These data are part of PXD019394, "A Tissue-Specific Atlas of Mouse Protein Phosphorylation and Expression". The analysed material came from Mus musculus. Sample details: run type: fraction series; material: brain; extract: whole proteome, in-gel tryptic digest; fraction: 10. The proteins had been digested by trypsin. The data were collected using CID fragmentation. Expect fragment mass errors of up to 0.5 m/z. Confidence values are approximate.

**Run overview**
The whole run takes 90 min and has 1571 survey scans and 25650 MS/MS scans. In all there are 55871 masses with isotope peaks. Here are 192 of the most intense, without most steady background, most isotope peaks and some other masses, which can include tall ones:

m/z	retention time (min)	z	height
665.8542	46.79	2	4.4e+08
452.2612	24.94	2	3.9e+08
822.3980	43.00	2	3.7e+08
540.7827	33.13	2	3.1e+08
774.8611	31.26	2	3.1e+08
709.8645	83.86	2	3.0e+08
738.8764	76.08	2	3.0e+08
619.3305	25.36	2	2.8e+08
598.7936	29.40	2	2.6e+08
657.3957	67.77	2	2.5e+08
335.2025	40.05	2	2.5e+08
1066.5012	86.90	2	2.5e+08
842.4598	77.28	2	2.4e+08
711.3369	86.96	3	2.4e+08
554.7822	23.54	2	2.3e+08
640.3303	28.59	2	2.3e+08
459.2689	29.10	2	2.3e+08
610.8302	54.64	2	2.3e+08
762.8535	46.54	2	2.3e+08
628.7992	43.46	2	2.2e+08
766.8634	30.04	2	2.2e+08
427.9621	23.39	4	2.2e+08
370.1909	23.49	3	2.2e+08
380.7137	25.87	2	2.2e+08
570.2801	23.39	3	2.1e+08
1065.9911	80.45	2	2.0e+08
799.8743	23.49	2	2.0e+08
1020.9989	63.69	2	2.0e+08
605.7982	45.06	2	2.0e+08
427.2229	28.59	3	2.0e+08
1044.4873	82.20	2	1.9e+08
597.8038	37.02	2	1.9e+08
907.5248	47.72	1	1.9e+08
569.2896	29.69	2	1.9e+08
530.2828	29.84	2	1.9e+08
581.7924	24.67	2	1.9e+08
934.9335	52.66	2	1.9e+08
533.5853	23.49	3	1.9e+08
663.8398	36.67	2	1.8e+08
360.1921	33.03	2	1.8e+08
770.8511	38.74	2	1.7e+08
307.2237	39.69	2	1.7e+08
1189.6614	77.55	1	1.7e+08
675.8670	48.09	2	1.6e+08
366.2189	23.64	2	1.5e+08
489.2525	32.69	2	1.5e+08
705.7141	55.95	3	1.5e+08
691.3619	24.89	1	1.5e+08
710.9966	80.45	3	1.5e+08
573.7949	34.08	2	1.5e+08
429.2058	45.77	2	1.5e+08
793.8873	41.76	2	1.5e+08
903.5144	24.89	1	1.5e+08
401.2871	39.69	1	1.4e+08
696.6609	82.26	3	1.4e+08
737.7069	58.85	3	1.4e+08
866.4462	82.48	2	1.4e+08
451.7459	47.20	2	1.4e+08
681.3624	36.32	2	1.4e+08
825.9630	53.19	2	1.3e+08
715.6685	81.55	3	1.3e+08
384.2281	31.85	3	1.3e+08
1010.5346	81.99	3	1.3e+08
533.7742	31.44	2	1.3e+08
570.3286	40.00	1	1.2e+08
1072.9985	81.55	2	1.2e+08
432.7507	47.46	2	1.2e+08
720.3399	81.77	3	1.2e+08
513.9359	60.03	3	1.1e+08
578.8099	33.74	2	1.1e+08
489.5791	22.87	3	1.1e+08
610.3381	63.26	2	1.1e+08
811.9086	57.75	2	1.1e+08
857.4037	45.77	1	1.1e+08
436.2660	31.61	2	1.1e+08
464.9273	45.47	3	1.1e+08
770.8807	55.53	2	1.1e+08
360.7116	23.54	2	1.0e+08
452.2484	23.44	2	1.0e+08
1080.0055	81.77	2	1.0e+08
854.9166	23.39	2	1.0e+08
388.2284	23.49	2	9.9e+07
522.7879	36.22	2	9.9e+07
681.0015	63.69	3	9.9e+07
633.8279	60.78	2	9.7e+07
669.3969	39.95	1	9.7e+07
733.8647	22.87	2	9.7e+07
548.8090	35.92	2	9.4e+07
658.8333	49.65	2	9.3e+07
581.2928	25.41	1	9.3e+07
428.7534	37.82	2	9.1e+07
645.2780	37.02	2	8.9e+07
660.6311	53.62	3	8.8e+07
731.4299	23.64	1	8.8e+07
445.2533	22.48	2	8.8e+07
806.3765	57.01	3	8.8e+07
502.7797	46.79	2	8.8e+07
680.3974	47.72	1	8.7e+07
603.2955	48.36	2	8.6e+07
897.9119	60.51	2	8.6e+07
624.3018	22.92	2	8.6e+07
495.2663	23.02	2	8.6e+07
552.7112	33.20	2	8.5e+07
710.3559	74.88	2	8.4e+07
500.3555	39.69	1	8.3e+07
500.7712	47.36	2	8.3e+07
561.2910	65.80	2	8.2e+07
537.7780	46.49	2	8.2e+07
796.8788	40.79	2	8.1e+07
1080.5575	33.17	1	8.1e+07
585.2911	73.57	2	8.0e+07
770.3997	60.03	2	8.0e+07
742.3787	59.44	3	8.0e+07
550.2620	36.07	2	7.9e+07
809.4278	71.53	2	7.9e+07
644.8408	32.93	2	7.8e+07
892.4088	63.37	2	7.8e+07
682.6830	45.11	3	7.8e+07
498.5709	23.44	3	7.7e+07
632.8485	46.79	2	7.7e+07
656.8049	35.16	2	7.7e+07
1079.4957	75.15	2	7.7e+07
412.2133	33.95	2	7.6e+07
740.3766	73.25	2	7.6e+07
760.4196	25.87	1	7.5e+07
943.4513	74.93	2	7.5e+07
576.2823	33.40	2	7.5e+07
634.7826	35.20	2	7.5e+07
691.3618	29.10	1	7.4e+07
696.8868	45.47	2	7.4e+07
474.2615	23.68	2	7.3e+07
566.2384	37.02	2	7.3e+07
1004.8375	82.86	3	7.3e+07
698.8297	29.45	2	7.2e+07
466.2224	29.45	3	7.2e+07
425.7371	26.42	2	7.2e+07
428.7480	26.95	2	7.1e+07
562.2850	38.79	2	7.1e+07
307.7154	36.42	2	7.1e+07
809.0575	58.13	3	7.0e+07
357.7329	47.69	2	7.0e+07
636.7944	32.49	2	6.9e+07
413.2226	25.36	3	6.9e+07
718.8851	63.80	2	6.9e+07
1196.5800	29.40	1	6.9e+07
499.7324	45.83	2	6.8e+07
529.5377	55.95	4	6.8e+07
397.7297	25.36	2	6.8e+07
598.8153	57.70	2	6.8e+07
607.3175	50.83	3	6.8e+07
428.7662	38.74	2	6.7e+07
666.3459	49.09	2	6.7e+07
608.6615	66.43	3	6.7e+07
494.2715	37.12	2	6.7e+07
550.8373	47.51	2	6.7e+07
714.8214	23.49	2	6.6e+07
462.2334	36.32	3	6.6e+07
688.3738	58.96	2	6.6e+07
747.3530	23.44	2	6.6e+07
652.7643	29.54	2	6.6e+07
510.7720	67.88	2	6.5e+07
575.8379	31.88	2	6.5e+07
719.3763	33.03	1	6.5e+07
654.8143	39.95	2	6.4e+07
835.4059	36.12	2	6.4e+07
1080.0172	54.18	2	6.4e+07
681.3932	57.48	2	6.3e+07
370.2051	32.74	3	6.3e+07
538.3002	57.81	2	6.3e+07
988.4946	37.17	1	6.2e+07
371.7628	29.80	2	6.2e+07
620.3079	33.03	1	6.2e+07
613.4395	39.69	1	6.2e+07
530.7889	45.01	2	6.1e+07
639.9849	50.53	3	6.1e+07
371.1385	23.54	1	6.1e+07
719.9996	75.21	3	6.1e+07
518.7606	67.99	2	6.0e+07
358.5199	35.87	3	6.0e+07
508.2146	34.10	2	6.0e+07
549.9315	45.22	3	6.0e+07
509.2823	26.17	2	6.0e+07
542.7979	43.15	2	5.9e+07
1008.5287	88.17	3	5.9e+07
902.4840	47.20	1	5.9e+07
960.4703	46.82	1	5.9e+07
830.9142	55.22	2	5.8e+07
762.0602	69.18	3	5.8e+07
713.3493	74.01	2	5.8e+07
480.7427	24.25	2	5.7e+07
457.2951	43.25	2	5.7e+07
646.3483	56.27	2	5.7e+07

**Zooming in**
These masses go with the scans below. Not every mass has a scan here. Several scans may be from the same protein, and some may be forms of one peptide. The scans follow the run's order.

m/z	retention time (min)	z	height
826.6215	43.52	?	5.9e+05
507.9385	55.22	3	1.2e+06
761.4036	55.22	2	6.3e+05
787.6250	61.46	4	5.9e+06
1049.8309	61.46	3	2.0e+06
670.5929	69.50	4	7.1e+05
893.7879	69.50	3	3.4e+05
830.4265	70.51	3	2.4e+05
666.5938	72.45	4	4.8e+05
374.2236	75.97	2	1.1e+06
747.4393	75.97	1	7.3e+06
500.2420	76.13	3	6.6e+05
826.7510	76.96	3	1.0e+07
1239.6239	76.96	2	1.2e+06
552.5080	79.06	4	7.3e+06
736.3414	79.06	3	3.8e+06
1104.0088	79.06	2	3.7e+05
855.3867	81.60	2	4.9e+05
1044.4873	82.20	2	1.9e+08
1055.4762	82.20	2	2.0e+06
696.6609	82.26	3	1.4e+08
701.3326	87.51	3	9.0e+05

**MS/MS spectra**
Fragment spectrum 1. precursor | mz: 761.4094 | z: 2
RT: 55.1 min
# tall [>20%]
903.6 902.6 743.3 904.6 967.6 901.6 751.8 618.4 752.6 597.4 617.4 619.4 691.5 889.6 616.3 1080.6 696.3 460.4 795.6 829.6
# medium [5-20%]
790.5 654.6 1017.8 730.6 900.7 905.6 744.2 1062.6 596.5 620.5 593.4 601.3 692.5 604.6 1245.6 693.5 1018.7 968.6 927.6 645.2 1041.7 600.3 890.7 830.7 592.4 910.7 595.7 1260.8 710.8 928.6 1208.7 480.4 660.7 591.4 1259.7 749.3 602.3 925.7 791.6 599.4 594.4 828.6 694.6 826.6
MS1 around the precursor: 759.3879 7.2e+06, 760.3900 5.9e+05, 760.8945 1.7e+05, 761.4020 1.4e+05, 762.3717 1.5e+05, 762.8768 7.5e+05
Possible peptides:
1. DVVQLGDVVHGVER 90%
Ion assignments:
m/z 460.4: y4
m/z 597.4: y5
m/z 654.6: y12^2+
m/z 795.6: y7
m/z 826.6: b8
m/z 910.7: y8
m/z 925.7: b9
m/z 967.6: y9
m/z 968.6: y9 M+1
m/z 1062.6: b10
m/z 1080.6: y10
m/z 1208.7: y11

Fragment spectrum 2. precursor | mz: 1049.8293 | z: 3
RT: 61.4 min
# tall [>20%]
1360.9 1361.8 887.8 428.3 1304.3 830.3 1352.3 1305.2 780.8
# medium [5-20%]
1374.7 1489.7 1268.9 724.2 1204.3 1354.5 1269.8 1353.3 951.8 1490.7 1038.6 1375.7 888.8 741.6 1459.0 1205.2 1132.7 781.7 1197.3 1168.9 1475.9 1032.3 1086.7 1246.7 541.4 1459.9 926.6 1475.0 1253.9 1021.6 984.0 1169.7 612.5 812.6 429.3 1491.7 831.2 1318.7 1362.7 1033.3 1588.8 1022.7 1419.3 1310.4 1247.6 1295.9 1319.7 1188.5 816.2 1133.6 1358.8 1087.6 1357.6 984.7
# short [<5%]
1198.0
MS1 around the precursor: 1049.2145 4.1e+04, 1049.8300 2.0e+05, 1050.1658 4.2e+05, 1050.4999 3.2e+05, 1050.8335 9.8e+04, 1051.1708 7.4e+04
Possible peptides:
1. AQLESLIEHC[+57.0215]HQLVDQC[+57.0215]C[+57.0215]NAEALPVGR 99%
Ion assignments:
m/z 428.3: y4
m/z 429.3: y4 M+1
m/z 541.4: y5
m/z 612.5: y6
m/z 724.2: b12^2+
m/z 741.6: y7
m/z 780.8: b13^2+
m/z 812.6: y8
m/z 830.3: b14^2+
m/z 887.8: b15^2+
m/z 926.6: y9
m/z 951.8: b16^2+
m/z 984.0: y17^2+
m/z 1021.6: b9
m/z 1022.7: b9 M+1
m/z 1086.7: y10
m/z 1087.6: y10 M+1
m/z 1132.7: y19^2+
m/z 1168.9: b19^2+
m/z 1197.3: y20^2+
m/z 1204.3: b20^2+
m/z 1246.7: y11
m/z 1247.6: y11 M+1
m/z 1253.9: y21^2+
m/z 1268.9: b21^2+
m/z 1304.3: b22^2+
m/z 1310.4: y22^2+
m/z 1318.7: b11
m/z 1319.7: b11 M+1
m/z 1357.6: y12-17
m/z 1358.8: y12-17 M+1
m/z 1360.9: b23^2+
m/z 1374.7: y12
m/z 1375.7: y12 M+1
m/z 1459.0: b25^2+
m/z 1475.0: y25^2+
m/z 1489.7: y13
m/z 1490.7: y13 M+1
m/z 1588.8: y14

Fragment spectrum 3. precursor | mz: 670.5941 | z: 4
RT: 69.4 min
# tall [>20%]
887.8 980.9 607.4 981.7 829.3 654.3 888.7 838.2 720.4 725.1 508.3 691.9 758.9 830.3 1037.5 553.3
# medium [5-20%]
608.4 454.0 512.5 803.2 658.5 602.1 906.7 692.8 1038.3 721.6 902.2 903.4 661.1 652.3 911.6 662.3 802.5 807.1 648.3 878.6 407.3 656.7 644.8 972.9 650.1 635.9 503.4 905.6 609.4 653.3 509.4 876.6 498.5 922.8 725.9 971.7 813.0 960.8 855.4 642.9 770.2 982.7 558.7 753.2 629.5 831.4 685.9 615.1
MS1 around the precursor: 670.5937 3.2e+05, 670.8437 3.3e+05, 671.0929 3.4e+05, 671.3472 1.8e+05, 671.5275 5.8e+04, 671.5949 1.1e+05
Possible peptides:
1. GKM[+15.9949]EDIADFPVRPSDVWIVTYPK 90%
Ion assignments:
m/z 407.3: y3
m/z 454.0: y7^2+
m/z 503.4: y8^2+ or b9-18^2+
m/z 508.3: y4
m/z 509.4: y4 M+1
m/z 512.5: b9^2+
m/z 607.4: y5
m/z 608.4: y5 M+1
m/z 654.3: b17^3+
m/z 691.9: b18^3+
m/z 720.4: y6
m/z 721.6: y6 M+1
m/z 725.1: b19^3+
m/z 829.3: y14^2+
m/z 838.2: b15^2+
m/z 876.6: b8
m/z 878.6: b16-18^2+
m/z 887.8: b16^2+
m/z 906.7: y7
m/z 971.7: b17-18^2+
m/z 980.9: b17^2+
m/z 1037.5: b18^2+

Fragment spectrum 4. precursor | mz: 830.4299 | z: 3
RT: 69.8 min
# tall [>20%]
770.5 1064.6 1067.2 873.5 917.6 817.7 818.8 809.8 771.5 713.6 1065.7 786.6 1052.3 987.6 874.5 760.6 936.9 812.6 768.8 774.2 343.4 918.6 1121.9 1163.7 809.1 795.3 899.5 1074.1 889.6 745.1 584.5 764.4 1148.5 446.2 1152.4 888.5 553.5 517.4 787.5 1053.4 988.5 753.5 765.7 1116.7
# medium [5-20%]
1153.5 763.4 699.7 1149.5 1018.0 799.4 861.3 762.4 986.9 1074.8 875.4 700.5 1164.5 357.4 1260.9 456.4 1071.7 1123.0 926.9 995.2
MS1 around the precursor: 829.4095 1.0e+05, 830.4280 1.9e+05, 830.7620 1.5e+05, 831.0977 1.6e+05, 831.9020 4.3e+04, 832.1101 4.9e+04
Possible peptides:
1. C[+57.0215]PVC[+57.0215]TGVVKPDIVFFGEQLPAR 99%
Ion assignments:
m/z 343.4: y3
m/z 357.4: b3 or y6^2+
m/z 456.4: y4
m/z 517.4: b4
m/z 584.5: y5
m/z 713.6: y6 or b13^2+
m/z 745.1: y13^2+ or y20^3+
m/z 753.5: y7-17
m/z 770.5: y7
m/z 771.5: y7 M+1
m/z 809.1: y14^2+
m/z 873.5: b8
m/z 874.5: b8 M+1
m/z 917.6: y8
m/z 918.6: y8 M+1
m/z 936.9: y17^2+
m/z 1018.0: b18^2+
m/z 1064.6: y9
m/z 1065.7: y9 M+1
m/z 1067.2: y19^2+
m/z 1074.1: b19^2+
m/z 1116.7: y20^2+
m/z 1163.7: y10
m/z 1164.5: y10 M+1

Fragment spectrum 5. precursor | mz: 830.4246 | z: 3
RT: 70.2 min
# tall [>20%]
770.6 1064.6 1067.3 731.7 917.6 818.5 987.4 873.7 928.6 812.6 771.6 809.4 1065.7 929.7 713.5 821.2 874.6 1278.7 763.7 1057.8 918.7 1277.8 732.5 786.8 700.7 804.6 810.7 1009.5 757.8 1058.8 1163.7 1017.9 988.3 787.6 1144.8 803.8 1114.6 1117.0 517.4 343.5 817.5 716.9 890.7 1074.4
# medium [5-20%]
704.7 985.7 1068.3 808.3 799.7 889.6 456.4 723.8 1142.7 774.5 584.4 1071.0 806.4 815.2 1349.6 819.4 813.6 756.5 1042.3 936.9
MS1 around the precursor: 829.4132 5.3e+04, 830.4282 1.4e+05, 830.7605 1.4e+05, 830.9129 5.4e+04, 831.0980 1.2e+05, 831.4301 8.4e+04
Same precursor as scan 4 and at about the same time. Recurring here: that scan's y7, y8, y9, y10, y14^2+, y17^2+, y19^2+ and y20^2+.
Possible peptides:
1. C[+57.0215]PVC[+57.0215]TGVVKPDIVFFGEQLPAR 99%
Ion assignments:
m/z 343.5: y3
m/z 456.4: y4
m/z 517.4: b4
m/z 584.4: y5
m/z 704.7: b13-18^2+
m/z 713.5: y6
m/z 756.5: b7-18
m/z 770.6: y7
m/z 771.6: y7 M+1
m/z 774.5: b7
m/z 809.4: y14^2+
m/z 917.6: y8
m/z 918.7: y8 M+1
m/z 936.9: y17^2+
m/z 987.4: y18^2+
m/z 1017.9: b18^2+
m/z 1064.6: y9
m/z 1065.7: y9 M+1
m/z 1067.3: y19^2+
m/z 1074.4: b19^2+
m/z 1117.0: y20^2+
m/z 1163.7: y10

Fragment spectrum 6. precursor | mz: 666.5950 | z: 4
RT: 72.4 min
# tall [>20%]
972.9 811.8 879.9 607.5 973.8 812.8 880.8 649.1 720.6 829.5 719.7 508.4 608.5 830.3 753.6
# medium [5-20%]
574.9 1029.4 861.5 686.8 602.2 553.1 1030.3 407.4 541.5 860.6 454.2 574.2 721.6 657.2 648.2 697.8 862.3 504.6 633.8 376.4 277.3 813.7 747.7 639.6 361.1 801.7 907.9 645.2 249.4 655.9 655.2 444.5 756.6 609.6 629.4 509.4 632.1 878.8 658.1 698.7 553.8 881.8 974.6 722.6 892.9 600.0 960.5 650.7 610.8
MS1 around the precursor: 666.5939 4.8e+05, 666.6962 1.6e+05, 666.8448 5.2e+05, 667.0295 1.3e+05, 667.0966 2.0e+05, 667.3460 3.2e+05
Compared with scan 3, this peptide measures about 16.00 Da lighter. Shared peaks include scan 3's y3, y4, y5 and y6. Shifted by that mass, divided by the ion's charge: that scan's b9^2+ to 504.6, b16^2+ to 879.9, b17^2+ to 972.9, b17^3+ to 649.1, b18^2+ to 1029.4.
Possible peptides:
1. GKMEDIADFPVRPSDVWIVTYPK 90%
Ion assignments:
m/z 361.1: y6^2+
m/z 407.4: y3
m/z 454.2: b12^3+ or y7^2+
m/z 504.6: b9^2+
m/z 508.4: y4
m/z 509.4: y4 M+1
m/z 553.1: b10^2+ or y14^3+
m/z 602.2: y15^3+ or b11^2+
m/z 607.5: y5
m/z 608.5: y5 M+1
m/z 649.1: b17^3+
m/z 720.6: y6
m/z 721.6: y6 M+1
m/z 879.9: b16^2+
m/z 972.9: b17^2+
m/z 1029.4: b18^2+

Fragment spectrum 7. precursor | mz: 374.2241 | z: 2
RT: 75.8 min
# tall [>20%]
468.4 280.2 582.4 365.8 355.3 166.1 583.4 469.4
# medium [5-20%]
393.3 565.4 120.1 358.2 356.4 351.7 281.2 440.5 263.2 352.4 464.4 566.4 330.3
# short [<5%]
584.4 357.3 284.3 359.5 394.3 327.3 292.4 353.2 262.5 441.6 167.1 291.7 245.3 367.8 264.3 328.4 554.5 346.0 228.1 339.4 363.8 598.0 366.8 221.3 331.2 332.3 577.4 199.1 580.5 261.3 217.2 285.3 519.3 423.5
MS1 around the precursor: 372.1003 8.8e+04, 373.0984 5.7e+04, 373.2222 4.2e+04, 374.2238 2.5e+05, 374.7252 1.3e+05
Possible peptides:
1. LGLALNF 98%
Ion assignments:
m/z 120.1: immonium F
m/z 166.1: y1
m/z 263.2: y2-17
m/z 280.2: y2
m/z 284.3: b3
m/z 327.3: a4
m/z 355.3: b4
m/z 356.4: b4 M+1
m/z 393.3: y3
m/z 394.3: y3 M+1
m/z 464.4: y4
m/z 468.4: b5
m/z 469.4: b5 M+1
m/z 565.4: b6-17
m/z 566.4: b6-17 M+1
m/z 582.4: b6
m/z 583.4: b6 M+1

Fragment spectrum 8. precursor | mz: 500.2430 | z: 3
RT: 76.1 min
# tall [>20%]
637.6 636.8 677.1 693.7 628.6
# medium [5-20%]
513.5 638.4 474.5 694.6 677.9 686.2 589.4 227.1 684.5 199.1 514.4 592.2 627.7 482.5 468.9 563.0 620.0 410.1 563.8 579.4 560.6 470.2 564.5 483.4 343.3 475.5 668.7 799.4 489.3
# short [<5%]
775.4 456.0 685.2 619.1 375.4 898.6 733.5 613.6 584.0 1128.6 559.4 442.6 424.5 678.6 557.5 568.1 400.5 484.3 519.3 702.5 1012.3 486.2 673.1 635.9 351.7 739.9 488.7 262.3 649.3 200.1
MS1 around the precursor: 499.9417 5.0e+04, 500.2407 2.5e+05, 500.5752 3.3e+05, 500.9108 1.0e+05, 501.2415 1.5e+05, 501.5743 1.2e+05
Possible peptides:
1. LIC[+57.0215]C[+57.0215]DILDVLDK, carrying a sodium ion in place of a proton (+21.982 Da) at an undetermined site 90%
Ion assignments:
m/z 227.1: b2
m/z 262.3: y2
m/z 375.4: y3
m/z 456.0: b7^2+
m/z 474.5: y4
m/z 475.5: y4 M+1
m/z 513.5: b8^2+
m/z 563.0: b9^2+
m/z 589.4: y5
m/z 636.8: y10^2+
m/z 677.1: b11^2+
m/z 693.7: y11^2+
m/z 702.5: y6

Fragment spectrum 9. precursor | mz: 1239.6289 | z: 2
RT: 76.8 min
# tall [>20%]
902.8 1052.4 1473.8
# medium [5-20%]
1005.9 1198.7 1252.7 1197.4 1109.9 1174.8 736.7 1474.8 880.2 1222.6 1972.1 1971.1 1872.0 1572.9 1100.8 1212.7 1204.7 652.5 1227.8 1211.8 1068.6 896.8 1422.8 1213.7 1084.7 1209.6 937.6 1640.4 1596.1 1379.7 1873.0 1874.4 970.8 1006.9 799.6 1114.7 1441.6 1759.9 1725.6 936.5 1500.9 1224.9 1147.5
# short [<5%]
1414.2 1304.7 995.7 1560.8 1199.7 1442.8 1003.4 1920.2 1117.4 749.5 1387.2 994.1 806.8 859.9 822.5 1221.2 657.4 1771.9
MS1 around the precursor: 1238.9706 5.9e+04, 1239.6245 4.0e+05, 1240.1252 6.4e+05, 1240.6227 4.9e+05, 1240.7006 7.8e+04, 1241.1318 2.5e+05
Possible peptides:
1. MEDIADFPVRPSDVWIVTYPK 90%
Ion assignments:
m/z 657.4: b6-18
m/z 822.5: b7
m/z 880.2: b15^2+
m/z 902.8: y15^2+
m/z 995.7: y17^2+
m/z 1005.9: y8
m/z 1006.9: y8 M+1
m/z 1052.4: y18^2+
m/z 1100.8: y19-18^2+
m/z 1109.9: y19^2+
m/z 1473.8: b13
m/z 1474.8: b13 M+1
m/z 1572.9: b14
m/z 1872.0: b16
m/z 1873.0: b16 M+1
m/z 1971.1: b17
m/z 1972.1: b17 M+1

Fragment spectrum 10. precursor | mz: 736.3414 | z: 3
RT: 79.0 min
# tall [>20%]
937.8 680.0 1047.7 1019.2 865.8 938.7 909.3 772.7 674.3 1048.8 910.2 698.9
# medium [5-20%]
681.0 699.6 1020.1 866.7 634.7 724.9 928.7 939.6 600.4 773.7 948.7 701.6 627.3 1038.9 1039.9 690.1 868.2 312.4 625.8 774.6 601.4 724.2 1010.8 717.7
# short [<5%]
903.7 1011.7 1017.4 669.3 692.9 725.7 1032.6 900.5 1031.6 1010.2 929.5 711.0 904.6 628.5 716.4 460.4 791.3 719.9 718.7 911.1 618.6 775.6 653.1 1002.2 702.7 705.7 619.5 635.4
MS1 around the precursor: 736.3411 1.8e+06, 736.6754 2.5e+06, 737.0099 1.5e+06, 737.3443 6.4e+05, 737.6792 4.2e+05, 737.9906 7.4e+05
Possible peptides:
1. LGYGSWFEHVQEFWEHR 99%
Ion assignments:
m/z 627.3: y4
m/z 634.7: y9^2+
m/z 680.0: y15^3+
m/z 698.9: y10^2+ or y16^3+
m/z 772.7: y11^2+
m/z 865.8: y12^2+
m/z 909.3: y13^2+
m/z 928.7: y14-18^2+ or y14-17^2+
m/z 937.8: y14^2+
m/z 1019.2: y15^2+
m/z 1031.6: y7
m/z 1047.7: y16^2+

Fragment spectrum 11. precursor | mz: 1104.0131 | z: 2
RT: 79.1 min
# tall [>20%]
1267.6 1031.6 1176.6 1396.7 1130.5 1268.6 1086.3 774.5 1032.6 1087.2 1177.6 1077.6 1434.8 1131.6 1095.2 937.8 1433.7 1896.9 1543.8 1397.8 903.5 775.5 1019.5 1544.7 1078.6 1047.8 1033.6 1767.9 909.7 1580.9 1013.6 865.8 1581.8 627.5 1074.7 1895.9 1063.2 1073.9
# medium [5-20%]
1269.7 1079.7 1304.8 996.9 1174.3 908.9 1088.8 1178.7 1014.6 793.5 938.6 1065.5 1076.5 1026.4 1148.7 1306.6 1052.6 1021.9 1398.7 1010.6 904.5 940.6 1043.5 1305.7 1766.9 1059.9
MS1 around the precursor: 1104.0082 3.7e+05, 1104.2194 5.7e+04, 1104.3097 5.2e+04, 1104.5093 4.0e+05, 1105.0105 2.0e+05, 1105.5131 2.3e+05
Same neutral mass as scan 10, at another charge and at about the same time. Shared peaks include that scan's y4, y7, y13^2+, y14^2+ and y16^2+.
Possible peptides:
1. LGYGSWFEHVQEFWEHR 99%
Ion assignments:
m/z 627.5: y4
m/z 774.5: y5
m/z 775.5: y5 M+1
m/z 793.5: b7-18
m/z 903.5: y6
m/z 904.5: y6 M+1
m/z 908.9: y13^2+
m/z 937.8: y14^2+
m/z 940.6: b8
m/z 1013.6: y7-18
m/z 1014.6: y7-18 M+1
m/z 1031.6: y7
m/z 1032.6: y7 M+1
m/z 1047.8: y16^2+
m/z 1077.6: b9
m/z 1078.6: b9 M+1
m/z 1095.2: precursor-18^2+
m/z 1130.5: y8
m/z 1131.6: y8 M+1
m/z 1148.7: a10
m/z 1176.6: b10
m/z 1177.6: b10 M+1
m/z 1267.6: y9
m/z 1268.6: y9 M+1
m/z 1304.8: b11
m/z 1305.7: b11 M+1
m/z 1396.7: y10
m/z 1397.8: y10 M+1
m/z 1433.7: b12
m/z 1543.8: y11
m/z 1544.7: y11 M+1
m/z 1580.9: b13
m/z 1581.8: b13 M+1
m/z 1766.9: b14
m/z 1895.9: b15

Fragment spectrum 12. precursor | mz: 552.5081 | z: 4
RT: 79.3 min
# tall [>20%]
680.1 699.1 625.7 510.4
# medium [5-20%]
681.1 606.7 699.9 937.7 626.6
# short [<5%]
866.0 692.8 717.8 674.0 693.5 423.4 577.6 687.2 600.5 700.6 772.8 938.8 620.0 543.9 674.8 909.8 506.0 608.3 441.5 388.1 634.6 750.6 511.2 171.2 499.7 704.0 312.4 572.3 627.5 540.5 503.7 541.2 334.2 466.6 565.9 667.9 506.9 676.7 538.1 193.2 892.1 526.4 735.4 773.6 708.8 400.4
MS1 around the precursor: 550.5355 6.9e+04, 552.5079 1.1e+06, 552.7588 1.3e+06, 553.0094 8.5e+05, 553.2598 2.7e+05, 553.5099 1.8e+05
Possible peptides:
1. LGYGSWFEHVQEFWEHR 99%
Ion assignments:
m/z 606.7: y13^3+
m/z 625.7: y14^3+
m/z 680.1: y15^3+
m/z 699.1: y10^2+
m/z 937.7: y14^2+

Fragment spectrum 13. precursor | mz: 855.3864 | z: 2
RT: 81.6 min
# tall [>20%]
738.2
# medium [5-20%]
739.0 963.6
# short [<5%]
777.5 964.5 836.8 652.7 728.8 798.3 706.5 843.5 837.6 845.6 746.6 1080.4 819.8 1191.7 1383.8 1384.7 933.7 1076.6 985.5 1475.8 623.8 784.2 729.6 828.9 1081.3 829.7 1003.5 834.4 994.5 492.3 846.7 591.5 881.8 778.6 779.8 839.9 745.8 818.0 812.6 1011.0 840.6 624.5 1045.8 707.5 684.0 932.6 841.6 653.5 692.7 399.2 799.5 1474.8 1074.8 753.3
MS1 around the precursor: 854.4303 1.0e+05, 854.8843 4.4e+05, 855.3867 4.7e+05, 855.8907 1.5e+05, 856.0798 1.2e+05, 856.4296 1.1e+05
Possible peptides:
1. SFPGEDIWADVMADR at M+1 99%
Ion assignments:
m/z 706.5: y6
m/z 707.5: y6 M+1
m/z 738.2: y13^2+
m/z 746.6: b7
m/z 777.5: y7
m/z 778.6: y7 M+1
m/z 963.6: y8

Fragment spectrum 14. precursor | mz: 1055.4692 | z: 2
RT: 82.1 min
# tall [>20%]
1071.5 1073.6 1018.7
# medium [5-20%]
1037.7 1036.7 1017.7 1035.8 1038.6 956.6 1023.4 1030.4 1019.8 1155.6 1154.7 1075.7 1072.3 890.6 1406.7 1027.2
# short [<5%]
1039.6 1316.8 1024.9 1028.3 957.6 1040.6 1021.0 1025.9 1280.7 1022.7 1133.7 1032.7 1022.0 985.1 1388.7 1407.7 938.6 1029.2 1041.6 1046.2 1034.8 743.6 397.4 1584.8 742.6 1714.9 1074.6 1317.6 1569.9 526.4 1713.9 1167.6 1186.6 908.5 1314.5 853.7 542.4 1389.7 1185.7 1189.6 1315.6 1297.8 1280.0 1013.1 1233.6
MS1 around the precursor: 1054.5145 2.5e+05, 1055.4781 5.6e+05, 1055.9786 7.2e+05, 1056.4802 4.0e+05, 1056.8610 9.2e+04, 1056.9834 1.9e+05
Possible peptides:
1. AAFDDAIAELDTLSEESYK with a sodium ion in place of a proton (+21.982 Da) (unlocalised) 25%
2. something unlisted 75%
Ion assignments:
m/z 397.4: y3
m/z 526.4: y4
m/z 542.4: b5
m/z 742.6: y6
m/z 908.5: b9-18
m/z 938.6: y8-18
m/z 956.6: y8
m/z 957.6: y8 M+1
m/z 1071.5: y9
m/z 1072.3: y9 M+1
m/z 1154.7: b11
m/z 1167.6: y10-17
m/z 1584.8: b15
m/z 1713.9: b16
m/z 1714.9: b16 M+1

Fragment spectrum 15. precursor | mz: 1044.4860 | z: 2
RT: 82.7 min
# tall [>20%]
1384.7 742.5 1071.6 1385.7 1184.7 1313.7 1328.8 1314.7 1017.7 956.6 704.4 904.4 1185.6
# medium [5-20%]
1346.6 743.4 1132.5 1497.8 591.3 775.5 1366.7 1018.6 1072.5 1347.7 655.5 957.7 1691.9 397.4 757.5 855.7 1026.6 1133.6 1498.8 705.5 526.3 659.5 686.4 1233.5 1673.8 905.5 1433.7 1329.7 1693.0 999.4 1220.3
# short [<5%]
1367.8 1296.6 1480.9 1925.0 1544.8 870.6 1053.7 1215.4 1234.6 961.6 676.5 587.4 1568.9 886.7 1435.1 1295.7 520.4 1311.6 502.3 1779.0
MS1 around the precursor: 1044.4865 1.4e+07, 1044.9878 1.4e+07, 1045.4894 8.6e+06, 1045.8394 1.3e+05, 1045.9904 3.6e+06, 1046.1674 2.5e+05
Possible peptides:
1. AAFDDAIAELDTLSEESYK 99%
Ion assignments:
m/z 397.4: y3
m/z 502.3: b5-18
m/z 520.4: b5
m/z 526.3: y4
m/z 591.3: b6
m/z 655.5: y5
m/z 676.5: a7
m/z 686.4: b7-18
m/z 704.4: b7
m/z 705.5: b7 M+1
m/z 742.5: y6
m/z 743.4: y6 M+1
m/z 757.5: b8-18
m/z 775.5: b8
m/z 855.7: y7
m/z 904.4: b9
m/z 905.5: b9 M+1
m/z 956.6: y8
m/z 957.7: y8 M+1
m/z 999.4: b10-18
m/z 1017.7: b10
m/z 1018.6: b10 M+1
m/z 1053.7: y9-18
m/z 1071.6: y9
m/z 1072.5: y9 M+1
m/z 1132.5: b11
m/z 1133.6: b11 M+1
m/z 1184.7: y10
m/z 1185.6: y10 M+1
m/z 1233.5: b12
m/z 1234.6: b12 M+1
m/z 1295.7: y11-18
m/z 1296.6: y11-17
m/z 1313.7: y11
m/z 1314.7: y11 M+1
m/z 1328.8: b13-18
m/z 1329.7: b13-18 M+1
m/z 1346.6: b13
m/z 1347.7: b13 M+1
m/z 1366.7: y12-18
m/z 1367.8: y12-18 M+1
m/z 1384.7: y12
m/z 1385.7: y12 M+1
m/z 1433.7: b14
m/z 1480.9: y13-17
m/z 1497.8: y13
m/z 1498.8: y13 M+1
m/z 1544.8: b15-18
m/z 1568.9: y14
m/z 1673.8: b16-18
m/z 1691.9: b16
m/z 1693.0: b16 M+1
m/z 1779.0: b17

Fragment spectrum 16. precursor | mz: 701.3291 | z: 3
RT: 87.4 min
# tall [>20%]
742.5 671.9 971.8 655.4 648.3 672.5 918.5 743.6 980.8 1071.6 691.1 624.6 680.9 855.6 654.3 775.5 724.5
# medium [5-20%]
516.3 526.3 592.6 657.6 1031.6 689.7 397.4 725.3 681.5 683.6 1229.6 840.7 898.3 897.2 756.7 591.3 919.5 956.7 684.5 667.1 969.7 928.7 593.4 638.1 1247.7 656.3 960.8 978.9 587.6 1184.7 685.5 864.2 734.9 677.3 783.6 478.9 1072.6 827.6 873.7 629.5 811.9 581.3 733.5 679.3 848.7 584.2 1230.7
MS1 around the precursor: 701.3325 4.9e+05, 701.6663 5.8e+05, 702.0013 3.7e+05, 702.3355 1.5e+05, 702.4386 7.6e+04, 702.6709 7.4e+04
Compared with scan 15, the neutral mass is about 14.01 Da heavier. The peaks in common include scan 15's y3, y4, y5, y6, y7, y8, y9 and y10. Moved by the same mass: scan 15's b9 to 918.5, b10 to 1031.6, b12 to 1247.7.
Possible peptides:
1. AAFDDAIAE[+14.0157]LDTLSEESYK 80%
2. something unlisted 20%
Ion assignments:
m/z 397.4: y3
m/z 478.9: y8^2+
m/z 516.3: b10^2+
m/z 526.3: y4
m/z 591.3: b6
m/z 624.6: b12^2+
m/z 655.4: y5
m/z 656.3: y5 M+1
m/z 671.9: b13-18^2+
m/z 680.9: b13^2+
m/z 691.1: y12-18^2+
m/z 724.5: b14^2+
m/z 742.5: y6
m/z 743.6: y6 M+1
m/z 756.7: y13^2+
m/z 775.5: b8
m/z 840.7: y15-18^2+
m/z 855.6: y7
m/z 897.2: b17^2+
m/z 918.5: b9
m/z 919.5: b9 M+1
m/z 956.7: y8
m/z 969.7: b18-18^2+
m/z 971.8: y17-18^2+
m/z 980.8: y17^2+
m/z 1031.6: b10
m/z 1071.6: y9
m/z 1072.6: y9 M+1
m/z 1184.7: y10
m/z 1247.7: b12

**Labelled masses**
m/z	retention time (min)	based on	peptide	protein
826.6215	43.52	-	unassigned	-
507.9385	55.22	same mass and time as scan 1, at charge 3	DVVQLGDVVHGVER	Sirt3
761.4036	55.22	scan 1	DVVQLGDVVHGVER	Sirt3
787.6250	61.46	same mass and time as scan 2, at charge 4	AQLESLIEHC[+57.0215]HQLVDQC[+57.0215]C[+57.0215]NAEALPVGR	Sult4a1
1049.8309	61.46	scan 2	AQLESLIEHC[+57.0215]HQLVDQC[+57.0215]C[+57.0215]NAEALPVGR	Sult4a1
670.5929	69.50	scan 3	GKM[+15.9949]EDIADFPVRPSDVWIVTYPK	Sult4a1
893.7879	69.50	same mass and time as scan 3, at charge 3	GKM[+15.9949]EDIADFPVRPSDVWIVTYPK	Sult4a1
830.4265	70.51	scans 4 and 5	C[+57.0215]PVC[+57.0215]TGVVKPDIVFFGEQLPAR	Sirt3
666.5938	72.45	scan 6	GKMEDIADFPVRPSDVWIVTYPK	Sult4a1
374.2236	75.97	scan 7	LGLALNF	Ywhae (or a close relative)
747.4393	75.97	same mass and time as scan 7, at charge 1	LGLALNF	Ywhae (or a close relative)
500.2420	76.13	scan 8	LIC[+57.0215]C[+57.0215]DILDVLDK with a sodium ion in place of a proton (+21.982 Da) (unlocalised)	Ywhae
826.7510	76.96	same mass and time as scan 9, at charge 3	MEDIADFPVRPSDVWIVTYPK	Sult4a1
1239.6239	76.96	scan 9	MEDIADFPVRPSDVWIVTYPK	Sult4a1
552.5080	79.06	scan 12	LGYGSWFEHVQEFWEHR	Sult4a1
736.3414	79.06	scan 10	LGYGSWFEHVQEFWEHR	Sult4a1
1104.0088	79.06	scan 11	LGYGSWFEHVQEFWEHR	Sult4a1
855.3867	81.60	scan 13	SFPGEDIWADVMADR at M+1	Sirt3
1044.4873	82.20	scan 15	AAFDDAIAELDTLSEESYK	Ywhae
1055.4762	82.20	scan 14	AAFDDAIAELDTLSEESYK with a sodium ion in place of a proton (+21.982 Da); the site is not settled (only a guess)	Ywhae, if the peptide is right
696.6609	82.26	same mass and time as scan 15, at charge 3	AAFDDAIAELDTLSEESYK	Ywhae
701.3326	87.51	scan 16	AAFDDAIAE[+14.0157]LDTLSEESYK (uncertain)	Ywhae, if the peptide is right

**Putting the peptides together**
- Scans 1, 4, 5 and 13: 3 peptides of NAD-dependent protein deacetylase sirtuin-3 (Sirt3, Q8R104). These scans cover residues 197-211, 215-236 and 294-307 of its 334 residues.
- Scans 2, 3, 6, 9, 10, 11 and 12: 4 peptides of Sulfotransferase 4A1 (Sult4a1, P63046). These scans cover residues 33-55, 170-186 and 221-247 of its 284 residues.
- Scans 7, 8 and 15: 3 peptides of 14-3-3 protein epsilon (Ywhae, P62259). These scans cover residues 95-106, 171-177 and 197-215 of its 255 residues. 1 of the peptides could also come from a close relative. Scans 14 and 16 may belong here too.